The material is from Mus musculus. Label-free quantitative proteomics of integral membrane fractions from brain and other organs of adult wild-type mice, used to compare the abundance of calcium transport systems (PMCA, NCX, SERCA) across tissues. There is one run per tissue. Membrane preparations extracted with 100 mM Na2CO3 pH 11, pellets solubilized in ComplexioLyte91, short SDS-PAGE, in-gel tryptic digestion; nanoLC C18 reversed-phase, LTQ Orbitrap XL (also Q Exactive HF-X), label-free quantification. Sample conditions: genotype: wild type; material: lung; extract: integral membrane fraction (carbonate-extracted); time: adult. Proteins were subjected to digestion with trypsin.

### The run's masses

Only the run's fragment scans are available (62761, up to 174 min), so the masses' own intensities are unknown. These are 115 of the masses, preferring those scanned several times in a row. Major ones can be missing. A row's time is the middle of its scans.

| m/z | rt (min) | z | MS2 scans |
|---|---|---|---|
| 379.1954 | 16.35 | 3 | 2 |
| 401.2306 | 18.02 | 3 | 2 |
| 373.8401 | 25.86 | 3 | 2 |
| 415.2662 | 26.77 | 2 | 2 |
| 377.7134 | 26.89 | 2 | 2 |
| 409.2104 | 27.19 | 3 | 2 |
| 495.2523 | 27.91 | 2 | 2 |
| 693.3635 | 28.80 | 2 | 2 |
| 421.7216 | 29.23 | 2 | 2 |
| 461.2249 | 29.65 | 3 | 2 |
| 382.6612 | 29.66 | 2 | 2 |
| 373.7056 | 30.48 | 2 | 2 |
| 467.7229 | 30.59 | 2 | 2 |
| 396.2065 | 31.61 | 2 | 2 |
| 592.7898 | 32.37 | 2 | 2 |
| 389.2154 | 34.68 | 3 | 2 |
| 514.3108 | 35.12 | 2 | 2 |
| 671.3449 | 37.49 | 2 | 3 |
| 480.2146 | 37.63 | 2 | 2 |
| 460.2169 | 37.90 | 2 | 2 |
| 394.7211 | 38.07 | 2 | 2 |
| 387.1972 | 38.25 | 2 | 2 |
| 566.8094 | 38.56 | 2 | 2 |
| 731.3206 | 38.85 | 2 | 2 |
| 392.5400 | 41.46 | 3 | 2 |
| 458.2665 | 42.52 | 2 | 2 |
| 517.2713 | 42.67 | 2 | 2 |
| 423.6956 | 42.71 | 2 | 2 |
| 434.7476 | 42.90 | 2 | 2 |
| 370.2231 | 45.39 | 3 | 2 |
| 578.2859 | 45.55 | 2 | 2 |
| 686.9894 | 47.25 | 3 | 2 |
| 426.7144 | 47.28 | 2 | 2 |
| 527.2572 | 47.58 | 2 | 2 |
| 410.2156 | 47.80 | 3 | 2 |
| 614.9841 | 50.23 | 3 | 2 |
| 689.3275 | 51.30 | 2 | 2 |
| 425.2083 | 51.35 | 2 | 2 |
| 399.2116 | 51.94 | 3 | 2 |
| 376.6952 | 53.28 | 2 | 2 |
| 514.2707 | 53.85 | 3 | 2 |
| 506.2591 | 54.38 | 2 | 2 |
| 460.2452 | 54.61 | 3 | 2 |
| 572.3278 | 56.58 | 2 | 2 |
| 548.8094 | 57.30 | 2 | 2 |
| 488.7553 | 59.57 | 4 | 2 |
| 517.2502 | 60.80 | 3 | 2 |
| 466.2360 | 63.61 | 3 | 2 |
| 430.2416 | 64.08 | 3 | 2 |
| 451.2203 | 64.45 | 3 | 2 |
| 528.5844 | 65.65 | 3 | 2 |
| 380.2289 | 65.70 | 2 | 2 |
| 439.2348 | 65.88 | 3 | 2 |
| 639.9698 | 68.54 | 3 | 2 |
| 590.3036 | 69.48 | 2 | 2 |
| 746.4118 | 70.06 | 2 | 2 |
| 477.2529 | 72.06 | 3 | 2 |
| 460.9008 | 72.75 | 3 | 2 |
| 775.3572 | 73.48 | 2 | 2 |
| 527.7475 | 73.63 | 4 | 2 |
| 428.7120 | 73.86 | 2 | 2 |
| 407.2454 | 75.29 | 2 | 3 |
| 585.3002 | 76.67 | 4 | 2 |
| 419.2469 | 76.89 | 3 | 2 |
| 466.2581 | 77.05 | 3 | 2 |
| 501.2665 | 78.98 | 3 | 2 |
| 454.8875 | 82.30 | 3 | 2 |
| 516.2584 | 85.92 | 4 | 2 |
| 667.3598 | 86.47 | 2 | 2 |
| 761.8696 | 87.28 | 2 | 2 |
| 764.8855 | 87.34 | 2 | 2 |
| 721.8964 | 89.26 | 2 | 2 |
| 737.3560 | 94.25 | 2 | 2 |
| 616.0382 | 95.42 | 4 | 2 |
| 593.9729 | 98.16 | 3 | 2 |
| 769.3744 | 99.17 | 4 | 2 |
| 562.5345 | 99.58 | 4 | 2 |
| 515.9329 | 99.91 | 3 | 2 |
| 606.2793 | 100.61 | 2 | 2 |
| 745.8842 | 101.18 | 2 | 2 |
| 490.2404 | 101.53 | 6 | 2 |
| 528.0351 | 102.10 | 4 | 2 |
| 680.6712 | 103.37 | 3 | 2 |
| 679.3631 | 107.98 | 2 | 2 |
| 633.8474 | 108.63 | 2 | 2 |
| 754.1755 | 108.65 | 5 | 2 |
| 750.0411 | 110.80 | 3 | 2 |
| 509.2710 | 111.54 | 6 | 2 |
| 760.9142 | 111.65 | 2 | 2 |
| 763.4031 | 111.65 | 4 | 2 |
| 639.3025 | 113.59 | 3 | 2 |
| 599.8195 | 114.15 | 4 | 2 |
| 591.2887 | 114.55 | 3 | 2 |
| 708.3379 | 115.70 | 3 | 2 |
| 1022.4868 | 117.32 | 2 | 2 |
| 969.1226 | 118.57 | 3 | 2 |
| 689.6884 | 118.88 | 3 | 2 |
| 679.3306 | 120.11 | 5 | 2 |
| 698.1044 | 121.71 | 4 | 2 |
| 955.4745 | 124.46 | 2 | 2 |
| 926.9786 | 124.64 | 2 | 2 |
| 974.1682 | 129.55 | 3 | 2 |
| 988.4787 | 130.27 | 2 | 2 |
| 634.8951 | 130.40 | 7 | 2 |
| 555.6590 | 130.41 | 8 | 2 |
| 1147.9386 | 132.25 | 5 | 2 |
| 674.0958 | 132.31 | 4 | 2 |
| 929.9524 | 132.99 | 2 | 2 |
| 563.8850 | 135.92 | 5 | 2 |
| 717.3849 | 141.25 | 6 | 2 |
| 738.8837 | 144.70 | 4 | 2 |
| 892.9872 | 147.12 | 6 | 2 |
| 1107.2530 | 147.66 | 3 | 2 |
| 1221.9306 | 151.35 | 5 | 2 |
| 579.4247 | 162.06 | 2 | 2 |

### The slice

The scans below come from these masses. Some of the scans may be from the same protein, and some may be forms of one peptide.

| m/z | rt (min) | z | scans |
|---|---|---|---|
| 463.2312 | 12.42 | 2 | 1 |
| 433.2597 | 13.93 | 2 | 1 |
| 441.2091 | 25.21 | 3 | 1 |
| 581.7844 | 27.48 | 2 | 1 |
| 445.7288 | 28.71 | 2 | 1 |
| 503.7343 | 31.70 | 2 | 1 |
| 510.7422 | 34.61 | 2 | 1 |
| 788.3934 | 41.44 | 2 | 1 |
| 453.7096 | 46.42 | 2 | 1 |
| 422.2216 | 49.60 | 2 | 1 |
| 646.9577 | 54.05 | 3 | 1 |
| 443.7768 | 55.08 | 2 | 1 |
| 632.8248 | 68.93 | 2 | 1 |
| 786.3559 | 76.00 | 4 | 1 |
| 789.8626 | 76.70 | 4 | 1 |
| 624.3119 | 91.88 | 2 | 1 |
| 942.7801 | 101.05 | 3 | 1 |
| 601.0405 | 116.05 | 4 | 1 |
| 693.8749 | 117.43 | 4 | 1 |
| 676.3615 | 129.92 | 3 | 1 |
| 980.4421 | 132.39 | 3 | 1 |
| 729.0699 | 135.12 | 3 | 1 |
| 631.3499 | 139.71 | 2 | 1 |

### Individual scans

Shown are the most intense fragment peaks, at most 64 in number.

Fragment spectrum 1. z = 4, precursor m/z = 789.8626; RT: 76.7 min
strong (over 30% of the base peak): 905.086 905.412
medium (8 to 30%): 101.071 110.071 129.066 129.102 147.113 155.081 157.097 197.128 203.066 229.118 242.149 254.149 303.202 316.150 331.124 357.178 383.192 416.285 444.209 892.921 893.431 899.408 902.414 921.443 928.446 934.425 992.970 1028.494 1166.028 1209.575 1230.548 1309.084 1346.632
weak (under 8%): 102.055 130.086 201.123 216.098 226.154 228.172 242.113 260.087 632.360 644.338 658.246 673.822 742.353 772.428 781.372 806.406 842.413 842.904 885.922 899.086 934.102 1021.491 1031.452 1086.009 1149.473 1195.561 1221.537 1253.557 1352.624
Ions assigned: [(147.113, "y1+"), (303.202, "y3+"), (416.285, "y4+"), (632.360, "y6+"), (806.406, "y7+"), (1209.575, "y11+"), (1346.632, "y12+"), (673.822, "y12++"), (742.353, "y13++"), (842.413, "y15++"), (892.921, "y16++"), (928.446, "y17++"), (992.970, "y18++"), (1028.494, "y19++"), (1086.009, "y20++"), (1166.028, "y21++"), (1230.548, "y22++"), (905.086, "y25+++"), (934.102, "y26+++"), (129.066, "b2+"), (242.149, "b3+"), (357.178, "b4+"), (444.209, "b5+"), (129.102, "y1-H2O+"), (130.086, "y1-NH3+"), (228.172, "y2-H2O+"), (1221.537, "y22-H2O++"), (101.071, "a2+"), (155.081, "internal PG"), (157.097, "internal GV"), (201.123, "internal SL"), (203.066, "internal DS"), (229.118, "internal LD"), (242.113, "internal SPG"), (254.149, "internal PGV"), (316.150, "internal LDS"), (383.192, "internal PGVE"), (658.246, "internal PGVEC(cam)D"), (102.055, "imm. E"), (110.071, "imm. H"), (905.412, "y25+++ M+1")]
Assignment: GALDSPGVEC(cam)DAEATSLHHSSTQC(pam)TDIGVK - good, 90%

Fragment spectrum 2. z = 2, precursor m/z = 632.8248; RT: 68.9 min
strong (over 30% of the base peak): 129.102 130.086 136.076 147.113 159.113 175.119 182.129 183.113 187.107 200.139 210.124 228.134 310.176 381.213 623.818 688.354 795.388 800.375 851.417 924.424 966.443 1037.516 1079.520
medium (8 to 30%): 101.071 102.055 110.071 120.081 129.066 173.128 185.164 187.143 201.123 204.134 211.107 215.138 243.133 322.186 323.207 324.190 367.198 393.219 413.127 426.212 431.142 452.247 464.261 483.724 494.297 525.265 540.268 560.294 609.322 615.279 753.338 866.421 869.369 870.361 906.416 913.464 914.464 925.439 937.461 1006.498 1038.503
Ions assigned: [(147.113, "y1+"), (310.176, "y2+"), (381.213, "y3+"), (494.297, "y4+"), (609.322, "y5+"), (795.388, "y7+"), (924.424, "y8+"), (1037.516, "y9+"), (228.134, "b2+"), (129.102, "y1-H2O+"), (130.086, "y1-NH3+"), (906.416, "y8-H2O+"), (210.124, "b2-H2O+"), (211.107, "b2-NH3+"), (323.207, "b3-H2O+"), (324.190, "b3-NH3+"), (452.247, "b4-H2O+"), (753.338, "b7-H2O+"), (866.421, "b8-H2O+"), (937.461, "b9-H2O+"), (101.071, "a1+"), (200.139, "a2+"), (623.818, "parent-H2O++"), (215.138, "internal LE-CO"), (243.133, "internal LE"), (431.142, "internal EGED"), (102.055, "imm. E"), (136.076, "imm. Y")]
Assignment: QVLEGEDIAYK - firm, 99%

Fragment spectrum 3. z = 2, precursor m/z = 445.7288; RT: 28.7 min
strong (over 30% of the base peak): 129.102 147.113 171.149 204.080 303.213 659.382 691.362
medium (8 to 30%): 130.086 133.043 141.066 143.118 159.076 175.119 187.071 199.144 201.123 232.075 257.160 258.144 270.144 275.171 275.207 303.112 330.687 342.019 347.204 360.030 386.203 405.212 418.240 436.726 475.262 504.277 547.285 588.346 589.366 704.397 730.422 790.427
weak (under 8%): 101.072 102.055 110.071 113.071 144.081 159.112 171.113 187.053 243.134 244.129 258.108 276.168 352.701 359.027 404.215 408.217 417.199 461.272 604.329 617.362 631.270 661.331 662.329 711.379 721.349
Ions assigned: [(175.119, "y1+"), (276.168, "y2+"), (347.204, "y3+"), (475.262, "y4+"), (588.346, "y5+"), (659.382, "y6+"), (730.422, "y7+"), (232.075, "b2+"), (303.112, "b3+"), (133.043, "a1+"), (204.080, "a2+"), (436.726, "parent-H2O++"), (101.072, "imm. Q")]
Assignment: C(cam)AALQATR - firm, 99%
Likely also present: VVSSIEQK (2+), giving y1+ 147.113, b2+ 199.144, y2+ 275.171, y3+ 404.215, y5+ 604.329, y6+ 691.362, y7+ 790.427

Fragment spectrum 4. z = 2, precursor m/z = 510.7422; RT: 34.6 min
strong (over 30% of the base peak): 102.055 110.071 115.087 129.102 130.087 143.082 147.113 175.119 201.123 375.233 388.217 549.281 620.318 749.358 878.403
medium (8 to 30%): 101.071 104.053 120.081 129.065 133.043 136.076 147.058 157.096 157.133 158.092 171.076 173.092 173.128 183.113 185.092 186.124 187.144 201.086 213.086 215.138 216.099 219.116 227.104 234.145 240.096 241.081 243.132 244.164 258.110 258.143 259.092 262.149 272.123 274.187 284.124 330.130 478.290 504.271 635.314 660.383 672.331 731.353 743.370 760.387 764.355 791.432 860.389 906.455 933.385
Ions assigned: [(175.119, "y1+"), (375.233, "y3+"), (549.281, "y4+"), (620.318, "y5+"), (749.358, "y6+"), (878.403, "y7+"), (143.082, "b2+"), (272.123, "b3+"), (158.092, "y1-NH3+"), (731.353, "y6-H2O+"), (860.389, "y7-H2O+"), (115.087, "a2+"), (330.130, "internal AEE"), (102.055, "imm. E")]
Assignment: AAEEAC(pam)SLR - good, 90%

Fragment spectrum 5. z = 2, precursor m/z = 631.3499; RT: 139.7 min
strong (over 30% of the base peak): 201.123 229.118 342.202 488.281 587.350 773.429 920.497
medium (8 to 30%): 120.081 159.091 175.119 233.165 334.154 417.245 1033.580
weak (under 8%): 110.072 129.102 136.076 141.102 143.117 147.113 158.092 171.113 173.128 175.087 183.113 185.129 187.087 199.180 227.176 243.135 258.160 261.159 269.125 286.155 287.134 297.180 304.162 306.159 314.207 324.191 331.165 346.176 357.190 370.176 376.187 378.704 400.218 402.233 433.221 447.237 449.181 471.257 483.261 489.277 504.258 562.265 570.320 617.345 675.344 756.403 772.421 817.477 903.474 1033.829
Ions assigned: [(175.119, "y1+"), (304.162, "y2+"), (417.245, "y3+"), (488.281, "y4+"), (587.350, "y5+"), (773.429, "y6+"), (920.497, "y7+"), (1033.580, "y8+"), (229.118, "b2+"), (342.202, "b3+"), (675.344, "b5+"), (158.092, "y1-NH3+"), (287.134, "y2-NH3+"), (400.218, "y3-NH3+"), (570.320, "y5-NH3+"), (378.704, "y6-NH3++"), (903.474, "y7-NH3+"), (324.191, "b3-H2O+"), (471.257, "b4-H2O+"), (756.403, "b6-H2O+"), (201.123, "a2+"), (314.207, "a3+"), (143.117, "internal VA-CO"), (171.113, "internal VA"), (185.129, "internal AL"), (199.180, "internal LL-CO"), (227.176, "internal LL"), (233.165, "internal LF-CO"), (243.135, "internal LE"), (258.160, "internal WV-CO"), (261.159, "internal LF"), (286.155, "internal WV"), (306.159, "internal FW-CO"), (334.154, "internal FW"), (357.190, "internal WVA"), (433.221, "internal FWV"), (447.237, "internal LFW"), (504.258, "internal FWVA"), (120.081, "imm. F"), (159.091, "imm. W")]
Assignment: DLLFWVALER - firm, 99%

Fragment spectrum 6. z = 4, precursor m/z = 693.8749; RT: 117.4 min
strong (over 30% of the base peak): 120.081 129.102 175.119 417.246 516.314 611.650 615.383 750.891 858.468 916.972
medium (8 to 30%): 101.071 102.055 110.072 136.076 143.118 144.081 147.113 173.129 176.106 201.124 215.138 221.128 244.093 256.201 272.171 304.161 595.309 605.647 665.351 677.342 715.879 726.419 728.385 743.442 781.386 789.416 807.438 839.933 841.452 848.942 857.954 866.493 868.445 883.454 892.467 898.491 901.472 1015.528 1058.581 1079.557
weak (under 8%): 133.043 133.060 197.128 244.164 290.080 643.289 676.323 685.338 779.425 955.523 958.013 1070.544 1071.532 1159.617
Ions assigned: none
Assignment: unassigned

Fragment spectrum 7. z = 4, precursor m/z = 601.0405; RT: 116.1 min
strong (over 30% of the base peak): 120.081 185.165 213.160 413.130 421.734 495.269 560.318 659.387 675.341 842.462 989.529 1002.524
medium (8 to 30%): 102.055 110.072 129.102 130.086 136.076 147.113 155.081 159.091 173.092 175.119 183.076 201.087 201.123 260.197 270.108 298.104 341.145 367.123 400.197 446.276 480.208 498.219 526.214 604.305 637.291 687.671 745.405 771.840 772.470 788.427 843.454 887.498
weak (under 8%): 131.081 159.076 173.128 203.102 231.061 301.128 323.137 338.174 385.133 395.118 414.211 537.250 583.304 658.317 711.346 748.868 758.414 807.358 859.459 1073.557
Ions assigned: [(147.113, "y1+"), (604.305, "y5+"), (675.341, "y6+"), (338.174, "y6++"), (788.427, "y7+"), (859.459, "y8+"), (748.868, "y13++"), (687.671, "y18+++"), (711.346, "y19+++"), (183.076, "b2+"), (270.108, "b3+"), (341.145, "b4+"), (771.840, "b14++"), (807.358, "b15++"), (129.102, "y1-H2O+"), (130.086, "y1-NH3+"), (658.317, "y6-NH3+"), (323.137, "b4-H2O+"), (155.081, "a2+"), (414.211, "internal AGER"), (102.055, "imm. E"), (110.072, "imm. H")]
Assignment: (pyro)-QASAAENHIHELEEALAGERDK - good, 90%
Likely also present: EADDIVNWLK (2+), giving b2+ 201.087, y2+ 260.197, y3+ 446.276, y4+ 560.318, y5+ 659.387, y6+ 772.470, y7+ 887.498, y8+ 1002.524, y9+ 1073.557

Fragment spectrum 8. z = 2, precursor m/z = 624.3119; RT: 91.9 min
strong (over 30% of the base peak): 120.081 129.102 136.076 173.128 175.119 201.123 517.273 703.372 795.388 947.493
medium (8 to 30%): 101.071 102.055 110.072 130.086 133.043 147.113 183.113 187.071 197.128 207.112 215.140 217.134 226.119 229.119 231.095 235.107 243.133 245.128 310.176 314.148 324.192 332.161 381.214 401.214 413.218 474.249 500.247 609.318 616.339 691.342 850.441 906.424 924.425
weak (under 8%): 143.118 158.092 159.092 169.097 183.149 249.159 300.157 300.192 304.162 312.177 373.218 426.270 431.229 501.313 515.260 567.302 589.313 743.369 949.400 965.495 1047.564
Against scan 2, this peptide measures about 17.03 Da lighter. The peaks in common include scan 2's y1+, y2+, y3+, y5+, y7+ and y8+.
Ions assigned: [(147.113, "y1+"), (310.176, "y2+"), (381.214, "y3+"), (609.318, "y5+"), (795.388, "y7+"), (924.425, "y8+"), (324.192, "b3+"), (129.102, "y1-H2O+"), (130.086, "y1-NH3+"), (906.424, "y8-H2O+"), (183.113, "a2+"), (101.071, "imm. Q"), (102.055, "imm. E"), (136.076, "imm. Y")]
Assignment: (pyro)-QVLEGEDIAYK - firm, 99%
Likely also present: TVVPFSVPGTSR (2+), giving y1+ 175.119, b2+ 201.123, b3+ 300.192, y5+ 517.273, y6+ 616.339, y7+ 703.372, y8+ 850.441, y9+ 947.493

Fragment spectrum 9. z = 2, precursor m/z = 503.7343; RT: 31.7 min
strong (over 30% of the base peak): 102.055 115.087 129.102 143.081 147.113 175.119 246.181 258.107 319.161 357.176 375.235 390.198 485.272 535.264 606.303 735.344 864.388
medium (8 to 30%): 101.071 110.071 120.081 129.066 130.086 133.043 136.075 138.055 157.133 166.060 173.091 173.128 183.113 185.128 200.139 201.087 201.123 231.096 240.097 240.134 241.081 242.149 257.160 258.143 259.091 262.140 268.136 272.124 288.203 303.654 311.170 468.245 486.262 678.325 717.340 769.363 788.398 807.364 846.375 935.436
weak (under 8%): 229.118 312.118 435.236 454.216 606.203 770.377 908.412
Relative to scan 4, this peptide measures about 14.02 Da lighter. Shared peaks include that scan's b2+, b3+, y1+ and y3+. Shifted by that mass: that scan's y4+ to 535.264, y5+ to 606.303, y6+ to 735.344, y7+ to 864.388.
Ions assigned: [(175.119, "y1+"), (288.203, "y2+"), (375.235, "y3+"), (535.264, "y4+"), (268.136, "y4++"), (606.303, "y5+"), (303.654, "y5++"), (735.344, "y6+"), (864.388, "y7+"), (143.081, "b2+"), (272.124, "b3+"), (717.340, "y6-H2O+"), (846.375, "y7-H2O+"), (115.087, "a2+"), (102.055, "imm. E"), (133.043, "imm. C(cam)")]
Assignment: AAEEAC(cam)SLR - firm, 99%

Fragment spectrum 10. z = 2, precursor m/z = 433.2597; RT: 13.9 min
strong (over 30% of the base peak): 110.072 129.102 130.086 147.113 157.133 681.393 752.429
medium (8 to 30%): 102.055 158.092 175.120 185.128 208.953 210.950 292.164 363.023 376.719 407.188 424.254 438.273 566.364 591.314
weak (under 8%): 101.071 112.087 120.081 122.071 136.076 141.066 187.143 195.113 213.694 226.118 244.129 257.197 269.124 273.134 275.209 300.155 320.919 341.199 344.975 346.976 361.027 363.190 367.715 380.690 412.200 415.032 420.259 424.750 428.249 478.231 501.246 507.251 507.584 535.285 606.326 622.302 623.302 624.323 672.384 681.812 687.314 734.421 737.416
Ions assigned: [(147.113, "y1+"), (275.209, "y2+"), (438.273, "y3+"), (566.364, "y4+"), (681.393, "y5+"), (341.199, "y5++"), (752.429, "y6+"), (376.719, "y6++"), (185.128, "b2+"), (300.155, "b3+"), (428.249, "b4+"), (591.314, "b5+"), (129.102, "y1-H2O+"), (130.086, "y1-NH3+"), (257.197, "y2-H2O+"), (420.259, "y3-H2O+"), (734.421, "y6-H2O+"), (367.715, "y6-H2O++"), (157.133, "a2+"), (424.254, "parent-H2O++"), (424.750, "parent-NH3++"), (244.129, "internal DK"), (292.164, "internal KY"), (478.231, "internal ADKY"), (535.285, "internal DKYK"), (136.076, "imm. Y")]
Assignment: LADKYKK - firm, 99%

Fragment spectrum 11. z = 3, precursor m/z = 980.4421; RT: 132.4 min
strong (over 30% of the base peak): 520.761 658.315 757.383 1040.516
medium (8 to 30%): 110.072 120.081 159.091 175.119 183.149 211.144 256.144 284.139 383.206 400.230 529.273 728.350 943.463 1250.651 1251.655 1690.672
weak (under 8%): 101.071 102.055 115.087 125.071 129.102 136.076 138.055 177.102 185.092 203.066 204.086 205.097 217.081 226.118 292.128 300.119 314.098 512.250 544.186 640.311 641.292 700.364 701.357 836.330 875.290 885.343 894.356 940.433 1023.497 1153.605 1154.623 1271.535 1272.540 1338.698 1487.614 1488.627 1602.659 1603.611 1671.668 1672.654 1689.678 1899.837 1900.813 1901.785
Ions assigned: [(175.119, "y1+"), (400.230, "y3+"), (529.273, "y4+"), (658.315, "y5+"), (757.383, "y6+"), (943.463, "y7+"), (1040.516, "y8+"), (520.761, "y8++"), (1153.605, "y9+"), (1250.651, "y10+"), (205.097, "b2+"), (292.128, "b3+"), (728.350, "b6+"), (940.433, "b8+"), (1271.535, "b11+"), (1487.614, "b13+"), (1689.678, "b15+"), (383.206, "y3-NH3+"), (512.250, "y4-NH3+"), (640.311, "y5-H2O+"), (641.292, "y5-NH3+"), (1023.497, "y8-NH3+"), (1671.668, "b15-H2O+"), (836.330, "b15-H2O++"), (177.102, "a2+"), (183.149, "internal PL-CO"), (185.092, "internal SP"), (203.066, "internal DS"), (211.144, "internal PL"), (217.081, "internal SE"), (226.118, "internal PQ"), (256.144, "internal PW-CO"), (284.139, "internal PW"), (300.119, "internal PDS"), (544.186, "internal PDSED"), (101.071, "imm. Q"), (102.055, "imm. E"), (110.072, "imm. H"), (120.081, "imm. F"), (159.091, "imm. W"), (1251.655, "y10+ M+1"), (1272.540, "b11+ M+1"), (1488.627, "b13+ M+1"), (1690.672, "b15+ M+1")]
Assignment: GFSWLHPDSEDSEDSPLPWVEEPQR - firm, 99%

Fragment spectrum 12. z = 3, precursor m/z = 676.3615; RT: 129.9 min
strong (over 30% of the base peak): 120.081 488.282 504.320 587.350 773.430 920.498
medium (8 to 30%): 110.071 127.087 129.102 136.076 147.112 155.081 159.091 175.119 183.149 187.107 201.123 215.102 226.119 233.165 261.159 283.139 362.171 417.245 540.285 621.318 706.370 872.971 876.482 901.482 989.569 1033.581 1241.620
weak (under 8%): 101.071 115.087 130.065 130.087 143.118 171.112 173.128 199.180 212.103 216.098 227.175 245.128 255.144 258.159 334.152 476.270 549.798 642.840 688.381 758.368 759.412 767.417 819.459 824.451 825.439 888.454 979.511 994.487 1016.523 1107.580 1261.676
Against scan 5, this peptide measures about 765.38 Da heavier. The peaks in common include that scan's y1+, y3+, y4+, y5+, y6+, y7+ and y8+. Moved by the same mass: that scan's b2+ to 994.487 (b12+ here), b3+ to 1107.580 (b13+ here).
Ions assigned: [(175.119, "y1+"), (417.245, "y3+"), (488.282, "y4+"), (587.350, "y5+"), (773.430, "y6+"), (920.498, "y7+"), (1033.581, "y8+"), (767.417, "y13++"), (824.451, "y15++"), (872.971, "y16++"), (901.482, "y17++"), (226.119, "b3+"), (283.139, "b4+"), (994.487, "b12+"), (1107.580, "b13+"), (101.071, "a2+"), (255.144, "a4+"), (127.087, "internal GP-CO"), (143.118, "internal VA-CO"), (155.081, "internal GP"), (171.112, "internal VA"), (199.180, "internal LL-CO"), (212.103, "internal GPG"), (227.175, "internal LL"), (233.165, "internal LF-CO"), (261.159, "internal LF"), (334.152, "internal FW"), (120.081, "imm. F"), (159.091, "imm. W")]
Assignment: AGPGPGGGSKDLLFWVALER - firm, 99%
Likely also present: DVFLGDTVPFIK (2+), giving y1+ 147.112, b2+ 215.102, b3+ 362.171, y4+ 504.320, y7+ 819.459, y8+ 876.482, y9+ 989.569

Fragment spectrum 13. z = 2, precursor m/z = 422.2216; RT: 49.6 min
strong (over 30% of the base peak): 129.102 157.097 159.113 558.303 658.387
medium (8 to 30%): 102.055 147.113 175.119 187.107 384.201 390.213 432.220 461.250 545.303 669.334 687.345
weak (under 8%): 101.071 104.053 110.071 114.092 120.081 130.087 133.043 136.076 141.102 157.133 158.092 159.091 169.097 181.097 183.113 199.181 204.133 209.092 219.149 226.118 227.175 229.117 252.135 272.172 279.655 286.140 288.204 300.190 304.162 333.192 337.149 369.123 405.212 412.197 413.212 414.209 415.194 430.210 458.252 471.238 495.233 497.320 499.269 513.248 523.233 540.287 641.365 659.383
Ions assigned: [(147.113, "y1+"), (333.192, "y2+"), (390.213, "y3+"), (461.250, "y4+"), (558.303, "y5+"), (279.655, "y5++"), (687.345, "y6+"), (157.097, "b2+"), (286.140, "b3+"), (130.087, "y1-NH3+"), (669.334, "y6-H2O+"), (129.102, "a2+"), (413.212, "parent-H2O++"), (141.102, "internal PA-CO"), (169.097, "internal PA"), (226.118, "internal PAG"), (229.117, "internal VE"), (412.197, "internal PAGW"), (102.055, "imm. E"), (159.091, "imm. W")]
Assignment: GVEPAGWK - firm, 99%

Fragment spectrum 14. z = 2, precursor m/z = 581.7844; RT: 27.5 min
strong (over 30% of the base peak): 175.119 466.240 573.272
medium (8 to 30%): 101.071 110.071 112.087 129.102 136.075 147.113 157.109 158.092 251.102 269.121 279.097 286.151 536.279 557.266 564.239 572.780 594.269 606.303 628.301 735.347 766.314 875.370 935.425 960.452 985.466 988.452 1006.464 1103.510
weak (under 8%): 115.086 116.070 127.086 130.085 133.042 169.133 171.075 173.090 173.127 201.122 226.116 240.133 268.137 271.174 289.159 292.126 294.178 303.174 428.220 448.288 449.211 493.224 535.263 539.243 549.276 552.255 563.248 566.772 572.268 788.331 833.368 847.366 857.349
Relative to scan 9, the neutral mass is about 156.10 Da heavier. Shared peaks include that scan's y1+, y4+, y5+ and y6+. Moved by the same mass: that scan's b3+ to 428.220 (b4+ here).
Ions assigned: [(175.119, "y1+"), (535.263, "y4+"), (606.303, "y5+"), (735.347, "y6+"), (935.425, "y8+"), (1006.464, "y9+"), (428.220, "b4+"), (557.266, "b5+"), (628.301, "b6+"), (788.331, "b7+"), (875.370, "b8+"), (988.452, "b9+"), (157.109, "y1-H2O+"), (158.092, "y1-NH3+"), (271.174, "y2-NH3+"), (847.366, "y7-NH3+"), (857.349, "b8-H2O+"), (960.452, "a9+"), (572.780, "parent-H2O++"), (573.272, "parent-NH3++"), (173.127, "internal SL-CO"), (201.122, "internal SL"), (112.087, "imm. R-NH3"), (133.042, "imm. C(cam)")]
Assignment: RAAEEAC(cam)SLR - firm, 99%

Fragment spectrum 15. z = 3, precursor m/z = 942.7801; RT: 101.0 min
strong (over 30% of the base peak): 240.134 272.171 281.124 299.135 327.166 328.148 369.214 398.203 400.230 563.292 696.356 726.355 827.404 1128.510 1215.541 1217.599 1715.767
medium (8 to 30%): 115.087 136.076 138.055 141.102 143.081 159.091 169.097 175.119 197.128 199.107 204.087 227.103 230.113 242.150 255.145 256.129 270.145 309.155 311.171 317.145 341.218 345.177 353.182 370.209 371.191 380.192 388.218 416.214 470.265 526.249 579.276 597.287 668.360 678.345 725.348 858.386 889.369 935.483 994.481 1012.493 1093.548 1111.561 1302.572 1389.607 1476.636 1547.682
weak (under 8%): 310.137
Ions assigned: [(175.119, "y1+"), (272.171, "y2+"), (400.230, "y3+"), (563.292, "y4+"), (726.355, "y5+"), (827.404, "y6+"), (1128.510, "y8+"), (1215.541, "y9+"), (1302.572, "y10+"), (1389.607, "y11+"), (1476.636, "y12+"), (1547.682, "y13+"), (1715.767, "y15+"), (858.386, "y15++"), (143.081, "b2+"), (230.113, "b3+"), (317.145, "b4+"), (416.214, "b5+"), (1012.493, "b11+"), (1111.561, "b12+"), (255.145, "y2-NH3+"), (299.135, "b4-H2O+"), (398.203, "b5-H2O+"), (725.348, "b8-H2O+"), (994.481, "b11-H2O+"), (1093.548, "b12-H2O+"), (115.087, "a2+"), (388.218, "a5+"), (141.102, "internal PA-CO"), (169.097, "internal PA"), (197.128, "internal VP"), (199.107, "internal TP"), (227.103, "internal PE"), (240.134, "internal PAA"), (270.145, "internal PTA"), (310.137, "internal PET-H2O"), (327.166, "internal PAAS"), (328.148, "internal PET"), (345.177, "internal ASSV"), (369.214, "internal PTAV"), (371.191, "internal SSVP"), (526.249, "internal PETPT"), (597.287, "internal PETPTA"), (136.076, "imm. Y"), (159.091, "imm. W")]
Assignment: AASSVPETPTAVPAASSSSWDTYYQPR - firm, 99%

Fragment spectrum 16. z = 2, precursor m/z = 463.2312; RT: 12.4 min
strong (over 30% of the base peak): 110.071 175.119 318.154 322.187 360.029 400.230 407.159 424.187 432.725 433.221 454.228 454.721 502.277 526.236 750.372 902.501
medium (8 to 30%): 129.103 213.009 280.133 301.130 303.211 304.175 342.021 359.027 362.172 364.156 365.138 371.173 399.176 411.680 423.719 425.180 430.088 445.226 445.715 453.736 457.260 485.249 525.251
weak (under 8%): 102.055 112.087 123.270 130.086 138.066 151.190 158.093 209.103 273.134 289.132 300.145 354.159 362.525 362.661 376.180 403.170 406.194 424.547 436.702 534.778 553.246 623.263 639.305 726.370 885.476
Ions assigned: none
Assignment: unknown

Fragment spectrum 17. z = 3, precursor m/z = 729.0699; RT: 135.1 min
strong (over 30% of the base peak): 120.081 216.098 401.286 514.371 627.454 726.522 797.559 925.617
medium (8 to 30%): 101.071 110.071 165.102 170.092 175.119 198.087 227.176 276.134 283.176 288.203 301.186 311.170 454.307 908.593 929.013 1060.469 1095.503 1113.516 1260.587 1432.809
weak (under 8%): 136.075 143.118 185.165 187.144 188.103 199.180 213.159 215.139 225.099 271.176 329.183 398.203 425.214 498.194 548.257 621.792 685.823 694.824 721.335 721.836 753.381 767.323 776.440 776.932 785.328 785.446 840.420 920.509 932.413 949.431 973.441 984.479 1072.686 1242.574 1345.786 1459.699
Ions assigned: [(175.119, "y1+"), (288.203, "y2+"), (401.286, "y3+"), (514.371, "y4+"), (627.454, "y5+"), (726.522, "y6+"), (797.559, "y7+"), (925.617, "y8+"), (1072.686, "y9+"), (1345.786, "y12+"), (1432.809, "y13+"), (785.446, "y14++"), (929.013, "y17++"), (216.098, "b3+"), (329.183, "b4+"), (753.381, "b8+"), (840.420, "b9+"), (984.479, "b11+"), (1113.516, "b12+"), (1260.587, "b13+"), (694.824, "b14++"), (271.176, "y2-NH3+"), (908.593, "y8-NH3+"), (776.440, "y14-H2O++"), (776.932, "y14-NH3++"), (920.509, "y17-NH3++"), (198.087, "b3-H2O+"), (311.170, "b4-H2O+"), (398.203, "b5-H2O+"), (1095.503, "b12-H2O+"), (548.257, "b12-H2O++"), (1242.574, "b13-H2O+"), (621.792, "b13-H2O++"), (685.823, "b14-H2O++"), (721.335, "b15-H2O++"), (721.836, "b15-NH3++"), (188.103, "a3+"), (301.186, "a4+"), (185.165, "internal VL-CO"), (187.144, "internal TL-CO"), (199.180, "internal LL-CO"), (213.159, "internal VL"), (215.139, "internal TL"), (225.099, "internal HS"), (227.176, "internal LL"), (276.134, "internal FQ"), (425.214, "internal STVH"), (101.071, "imm. Q"), (110.071, "imm. H"), (120.081, "imm. F")]
Assignment: GGTLSTVHSGSEFQAVLLLLR - firm, 99%

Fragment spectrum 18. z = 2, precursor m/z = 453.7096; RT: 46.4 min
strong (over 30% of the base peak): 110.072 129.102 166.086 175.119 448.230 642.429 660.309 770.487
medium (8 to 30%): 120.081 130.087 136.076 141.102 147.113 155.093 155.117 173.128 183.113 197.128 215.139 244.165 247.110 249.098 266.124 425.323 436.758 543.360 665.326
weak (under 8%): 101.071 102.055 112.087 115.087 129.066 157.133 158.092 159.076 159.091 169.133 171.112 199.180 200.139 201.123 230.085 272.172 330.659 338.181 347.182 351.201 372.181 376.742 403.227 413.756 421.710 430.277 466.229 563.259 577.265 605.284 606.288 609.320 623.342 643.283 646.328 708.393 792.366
Ions assigned: [(175.119, "y1+"), (448.230, "y3+"), (563.259, "y4+"), (660.309, "y5+"), (330.659, "y5++"), (247.110, "b2+"), (158.092, "y1-NH3+"), (643.283, "y5-NH3+"), (183.113, "b2-CH4SO+"), (421.710, "parent-CH4SO++"), (112.087, "imm. R-NH3"), (159.091, "imm. W")]
Assignment: VM(ox)PDSWR - firm, 98%
Likely also present: HQVLAALR (2+), giving b2+ 266.124, y4+ 430.277, y5+ 543.360, y6+ 642.429, y7+ 770.487

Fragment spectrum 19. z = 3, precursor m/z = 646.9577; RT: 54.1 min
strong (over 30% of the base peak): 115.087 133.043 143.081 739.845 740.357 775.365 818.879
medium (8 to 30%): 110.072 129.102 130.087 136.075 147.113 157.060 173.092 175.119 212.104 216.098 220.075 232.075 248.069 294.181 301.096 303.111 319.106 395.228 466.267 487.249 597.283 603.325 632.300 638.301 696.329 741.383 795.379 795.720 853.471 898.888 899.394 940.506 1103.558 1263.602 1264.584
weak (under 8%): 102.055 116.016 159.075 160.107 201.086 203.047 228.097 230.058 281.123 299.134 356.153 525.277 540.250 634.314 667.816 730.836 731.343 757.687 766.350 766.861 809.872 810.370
Ions assigned: [(147.113, "y1+"), (294.181, "y2+"), (395.228, "y3+"), (466.267, "y4+"), (603.325, "y5+"), (853.471, "y7+"), (940.506, "y8+"), (1103.558, "y9+"), (1263.602, "y10+"), (632.300, "y10++"), (667.816, "y11++"), (696.329, "y12++"), (739.845, "y13++"), (775.365, "y14++"), (818.879, "y15++"), (898.888, "y16++"), (143.081, "b2+"), (303.111, "b3+"), (129.102, "y1-H2O+"), (130.087, "y1-NH3+"), (730.836, "y13-H2O++"), (766.350, "y14-H2O++"), (809.872, "y15-H2O++"), (810.370, "y15-NH3++"), (115.087, "a2+"), (159.075, "internal SA"), (173.092, "internal AT"), (216.098, "internal ASG"), (220.075, "internal C(cam)S-CO"), (230.058, "internal C(cam)S-H2O"), (232.075, "internal AC(cam)"), (248.069, "internal C(cam)S"), (301.096, "internal AC(cam)S-H2O"), (319.106, "internal AC(cam)S"), (110.072, "imm. H"), (133.043, "imm. C(cam)"), (136.075, "imm. Y"), (731.343, "y13-H2O++ M+1"), (899.394, "y16++ M+1")]
Assignment: AAC(cam)SASGAC(cam)YSLHHATFK - firm, 99%

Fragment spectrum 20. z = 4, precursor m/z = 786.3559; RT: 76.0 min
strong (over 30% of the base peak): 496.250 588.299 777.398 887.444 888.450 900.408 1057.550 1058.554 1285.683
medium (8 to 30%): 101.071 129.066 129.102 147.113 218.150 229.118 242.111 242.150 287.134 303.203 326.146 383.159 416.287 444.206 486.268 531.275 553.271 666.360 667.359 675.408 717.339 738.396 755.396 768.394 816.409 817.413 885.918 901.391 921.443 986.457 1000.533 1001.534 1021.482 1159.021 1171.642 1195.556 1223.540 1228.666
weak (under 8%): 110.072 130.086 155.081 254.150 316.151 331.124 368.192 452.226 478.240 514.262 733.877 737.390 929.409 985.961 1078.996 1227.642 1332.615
Against scan 1, the neutral mass is about 14.03 Da lighter. Recurring here: scan 1's b2+, b3+, b5+, y1+, y3+ and y4+. Moved by the same mass, divided by the ion's charge: scan 1's y11+ to 1195.556, y12+ to 1332.615, y16++ to 885.918, y17++ to 921.443, y18++ to 985.961.
Ions assigned: [(147.113, "y1+"), (303.203, "y3+"), (416.287, "y4+"), (1021.482, "y9+"), (1195.556, "y11+"), (1332.615, "y12+"), (885.918, "y16++"), (921.443, "y17++"), (985.961, "y18++"), (1078.996, "y20++"), (1159.021, "y21++"), (1223.540, "y22++"), (900.408, "y25+++"), (929.409, "y26+++"), (129.066, "b2+"), (242.150, "b3+"), (444.206, "b5+"), (129.102, "y1-H2O+"), (130.086, "y1-NH3+"), (101.071, "a2+"), (242.111, "internal SPG"), (254.150, "internal PGV"), (316.151, "internal LDS"), (110.072, "imm. H"), (986.457, "y18++ M+1")]
Assignment: GALDSPGVEC(cam)DAEATSLHHSSTQC(cam)TDIGVK - firm, 99%

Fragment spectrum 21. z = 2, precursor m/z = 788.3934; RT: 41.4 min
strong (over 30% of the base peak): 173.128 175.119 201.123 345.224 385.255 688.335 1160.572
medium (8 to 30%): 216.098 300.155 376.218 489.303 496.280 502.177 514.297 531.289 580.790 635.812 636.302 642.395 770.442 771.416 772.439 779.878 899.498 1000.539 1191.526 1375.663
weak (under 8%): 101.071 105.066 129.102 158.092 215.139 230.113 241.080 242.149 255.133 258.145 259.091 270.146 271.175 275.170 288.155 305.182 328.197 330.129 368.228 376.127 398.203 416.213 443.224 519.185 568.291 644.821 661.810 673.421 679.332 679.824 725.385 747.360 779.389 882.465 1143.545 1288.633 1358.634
Ions assigned: [(175.119, "y1+"), (385.255, "y3+"), (514.297, "y4+"), (642.395, "y5+"), (899.498, "y7+"), (1000.539, "y8+"), (1160.572, "y9+"), (580.790, "y9++"), (1288.633, "y10+"), (644.821, "y10++"), (1375.663, "y11+"), (688.335, "y11++"), (201.123, "b2+"), (288.155, "b3+"), (416.213, "b4+"), (1191.526, "b10+"), (158.092, "y1-NH3+"), (271.175, "y2-NH3+"), (368.228, "y3-NH3+"), (882.465, "y7-NH3+"), (1143.545, "y9-NH3+"), (635.812, "y10-H2O++"), (636.302, "y10-NH3++"), (1358.634, "y11-NH3+"), (679.332, "y11-H2O++"), (679.824, "y11-NH3++"), (270.146, "b3-H2O+"), (398.203, "b4-H2O+"), (173.128, "a2+"), (779.389, "parent-H2O++"), (779.878, "parent-NH3++"), (216.098, "internal SQ"), (230.113, "internal TQ"), (258.145, "internal EK"), (376.127, "internal SQC(cam)"), (519.185, "internal C(cam)TQE"), (101.071, "imm. Q")]
Assignment: SISQC(cam)TQEKEPLR - firm, 99%

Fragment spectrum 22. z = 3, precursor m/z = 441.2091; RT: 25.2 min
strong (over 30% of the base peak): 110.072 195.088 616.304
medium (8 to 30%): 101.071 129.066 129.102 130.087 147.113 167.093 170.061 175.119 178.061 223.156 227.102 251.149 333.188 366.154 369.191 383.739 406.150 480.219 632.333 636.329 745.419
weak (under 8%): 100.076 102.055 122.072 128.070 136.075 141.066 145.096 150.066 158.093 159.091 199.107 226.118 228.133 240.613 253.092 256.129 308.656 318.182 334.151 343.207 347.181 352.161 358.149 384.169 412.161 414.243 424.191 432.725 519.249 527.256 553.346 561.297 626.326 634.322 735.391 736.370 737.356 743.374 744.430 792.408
Ions assigned: [(175.119, "y1+"), (333.188, "y3+"), (519.249, "y5+"), (616.304, "y6+"), (308.656, "y6++"), (253.092, "b2+"), (352.161, "b3+"), (480.219, "b4+"), (240.613, "b4++"), (158.093, "y1-NH3+"), (334.151, "b3-H2O+"), (101.071, "imm. Q"), (102.055, "imm. E"), (110.072, "imm. H")]
Assignment: HDVQPEPADGTR - firm, 99%

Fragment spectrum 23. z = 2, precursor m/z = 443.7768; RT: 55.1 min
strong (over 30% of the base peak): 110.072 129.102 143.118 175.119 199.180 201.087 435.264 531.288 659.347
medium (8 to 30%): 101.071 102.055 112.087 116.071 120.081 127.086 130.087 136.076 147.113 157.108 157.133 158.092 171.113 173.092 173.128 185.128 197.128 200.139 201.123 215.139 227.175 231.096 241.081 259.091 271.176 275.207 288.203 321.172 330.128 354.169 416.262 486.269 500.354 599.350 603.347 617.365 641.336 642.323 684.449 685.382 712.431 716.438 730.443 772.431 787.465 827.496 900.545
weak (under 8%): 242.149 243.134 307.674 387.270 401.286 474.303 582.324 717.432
Ions assigned: [(175.119, "y1+"), (288.203, "y2+"), (401.286, "y3+"), (617.365, "y5+"), (730.443, "y6+"), (486.269, "b4+"), (599.350, "b5+"), (712.431, "b6+"), (157.108, "y1-H2O+"), (158.092, "y1-NH3+"), (271.176, "y2-NH3+"), (582.324, "b5-NH3+"), (435.264, "parent-NH3++"), (102.055, "imm. E"), (112.087, "imm. R-NH3")]
Assignment: RLSELLR - fair, 80%; or another sequence or form - speculative, 20%
Likely also present: VAEELALEQAKK (3+), giving y1+ 147.113, b2+ 171.113, y2+ 275.207, y4+ 474.303, y5+ 603.347, y7+ 787.465, y8+ 900.545

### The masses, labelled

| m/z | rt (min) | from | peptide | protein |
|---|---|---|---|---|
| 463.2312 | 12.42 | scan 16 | no label | - |
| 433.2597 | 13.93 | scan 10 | LADKYKK | Pdia6 |
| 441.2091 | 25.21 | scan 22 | HDVQPEPADGTR | Cnnm3 |
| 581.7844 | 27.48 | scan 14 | RAAEEAC(cam)SLR | Clec14a |
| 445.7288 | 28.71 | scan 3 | C(cam)AALQATR | Clec14a |
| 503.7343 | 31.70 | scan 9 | AAEEAC(cam)SLR | Clec14a |
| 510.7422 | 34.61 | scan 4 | AAEEAC(pam)SLR | Clec14a |
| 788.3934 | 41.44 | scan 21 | SISQC(cam)TQEKEPLR | Clec14a |
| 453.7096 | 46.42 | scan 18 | VM(ox)PDSWR | Abhd16a |
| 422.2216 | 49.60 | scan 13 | GVEPAGWK | Clec14a |
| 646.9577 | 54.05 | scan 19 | AAC(cam)SASGAC(cam)YSLHHATFK | Clec14a |
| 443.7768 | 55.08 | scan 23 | RLSELLR (uncertain) | - |
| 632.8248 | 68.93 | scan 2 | QVLEGEDIAYK | Lmnb2 |
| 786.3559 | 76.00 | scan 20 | GALDSPGVEC(cam)DAEATSLHHSSTQC(cam)TDIGVK | Clec14a |
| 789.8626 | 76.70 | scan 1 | GALDSPGVEC(cam)DAEATSLHHSSTQC(pam)TDIGVK | Clec14a |
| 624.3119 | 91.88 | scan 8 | (pyro)-QVLEGEDIAYK | Lmnb2 |
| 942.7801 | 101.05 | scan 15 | AASSVPETPTAVPAASSSSWDTYYQPR | Abhd16a |
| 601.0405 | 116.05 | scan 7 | (pyro)-QASAAENHIHELEEALAGERDK | Lmnb2 |
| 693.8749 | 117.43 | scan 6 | no label | - |
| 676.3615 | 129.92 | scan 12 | AGPGPGGGSKDLLFWVALER | Clec14a |
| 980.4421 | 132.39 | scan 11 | GFSWLHPDSEDSEDSPLPWVEEPQR | Clec14a |
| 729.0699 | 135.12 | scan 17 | GGTLSTVHSGSEFQAVLLLLR | Clec14a |
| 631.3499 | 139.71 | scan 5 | DLLFWVALER | Clec14a |

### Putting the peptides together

- Scans 1, 3, 4, 5, 9, 11, 12, 13, 14, 17, 19, 20 and 21: 11 peptides of C-type lectin domain family 14 member A (Clec14a, Q8VCP9). These scans cover residues 29-46, 48-136, 143-158 and 425-454 of its 459 residues.
- Scans 2, 7 and 8: 2 peptides of Lamin-B2 (Lmnb2, P21619). These scans cover residues 305-326 and 482-492 of its 596 residues.
- Scans 15 and 18: 2 peptides of Phosphatidylserine lipase ABHD16A (Abhd16a, Q9Z1Q2). These scans cover residues 25-51 and 390-396 of its 558 residues.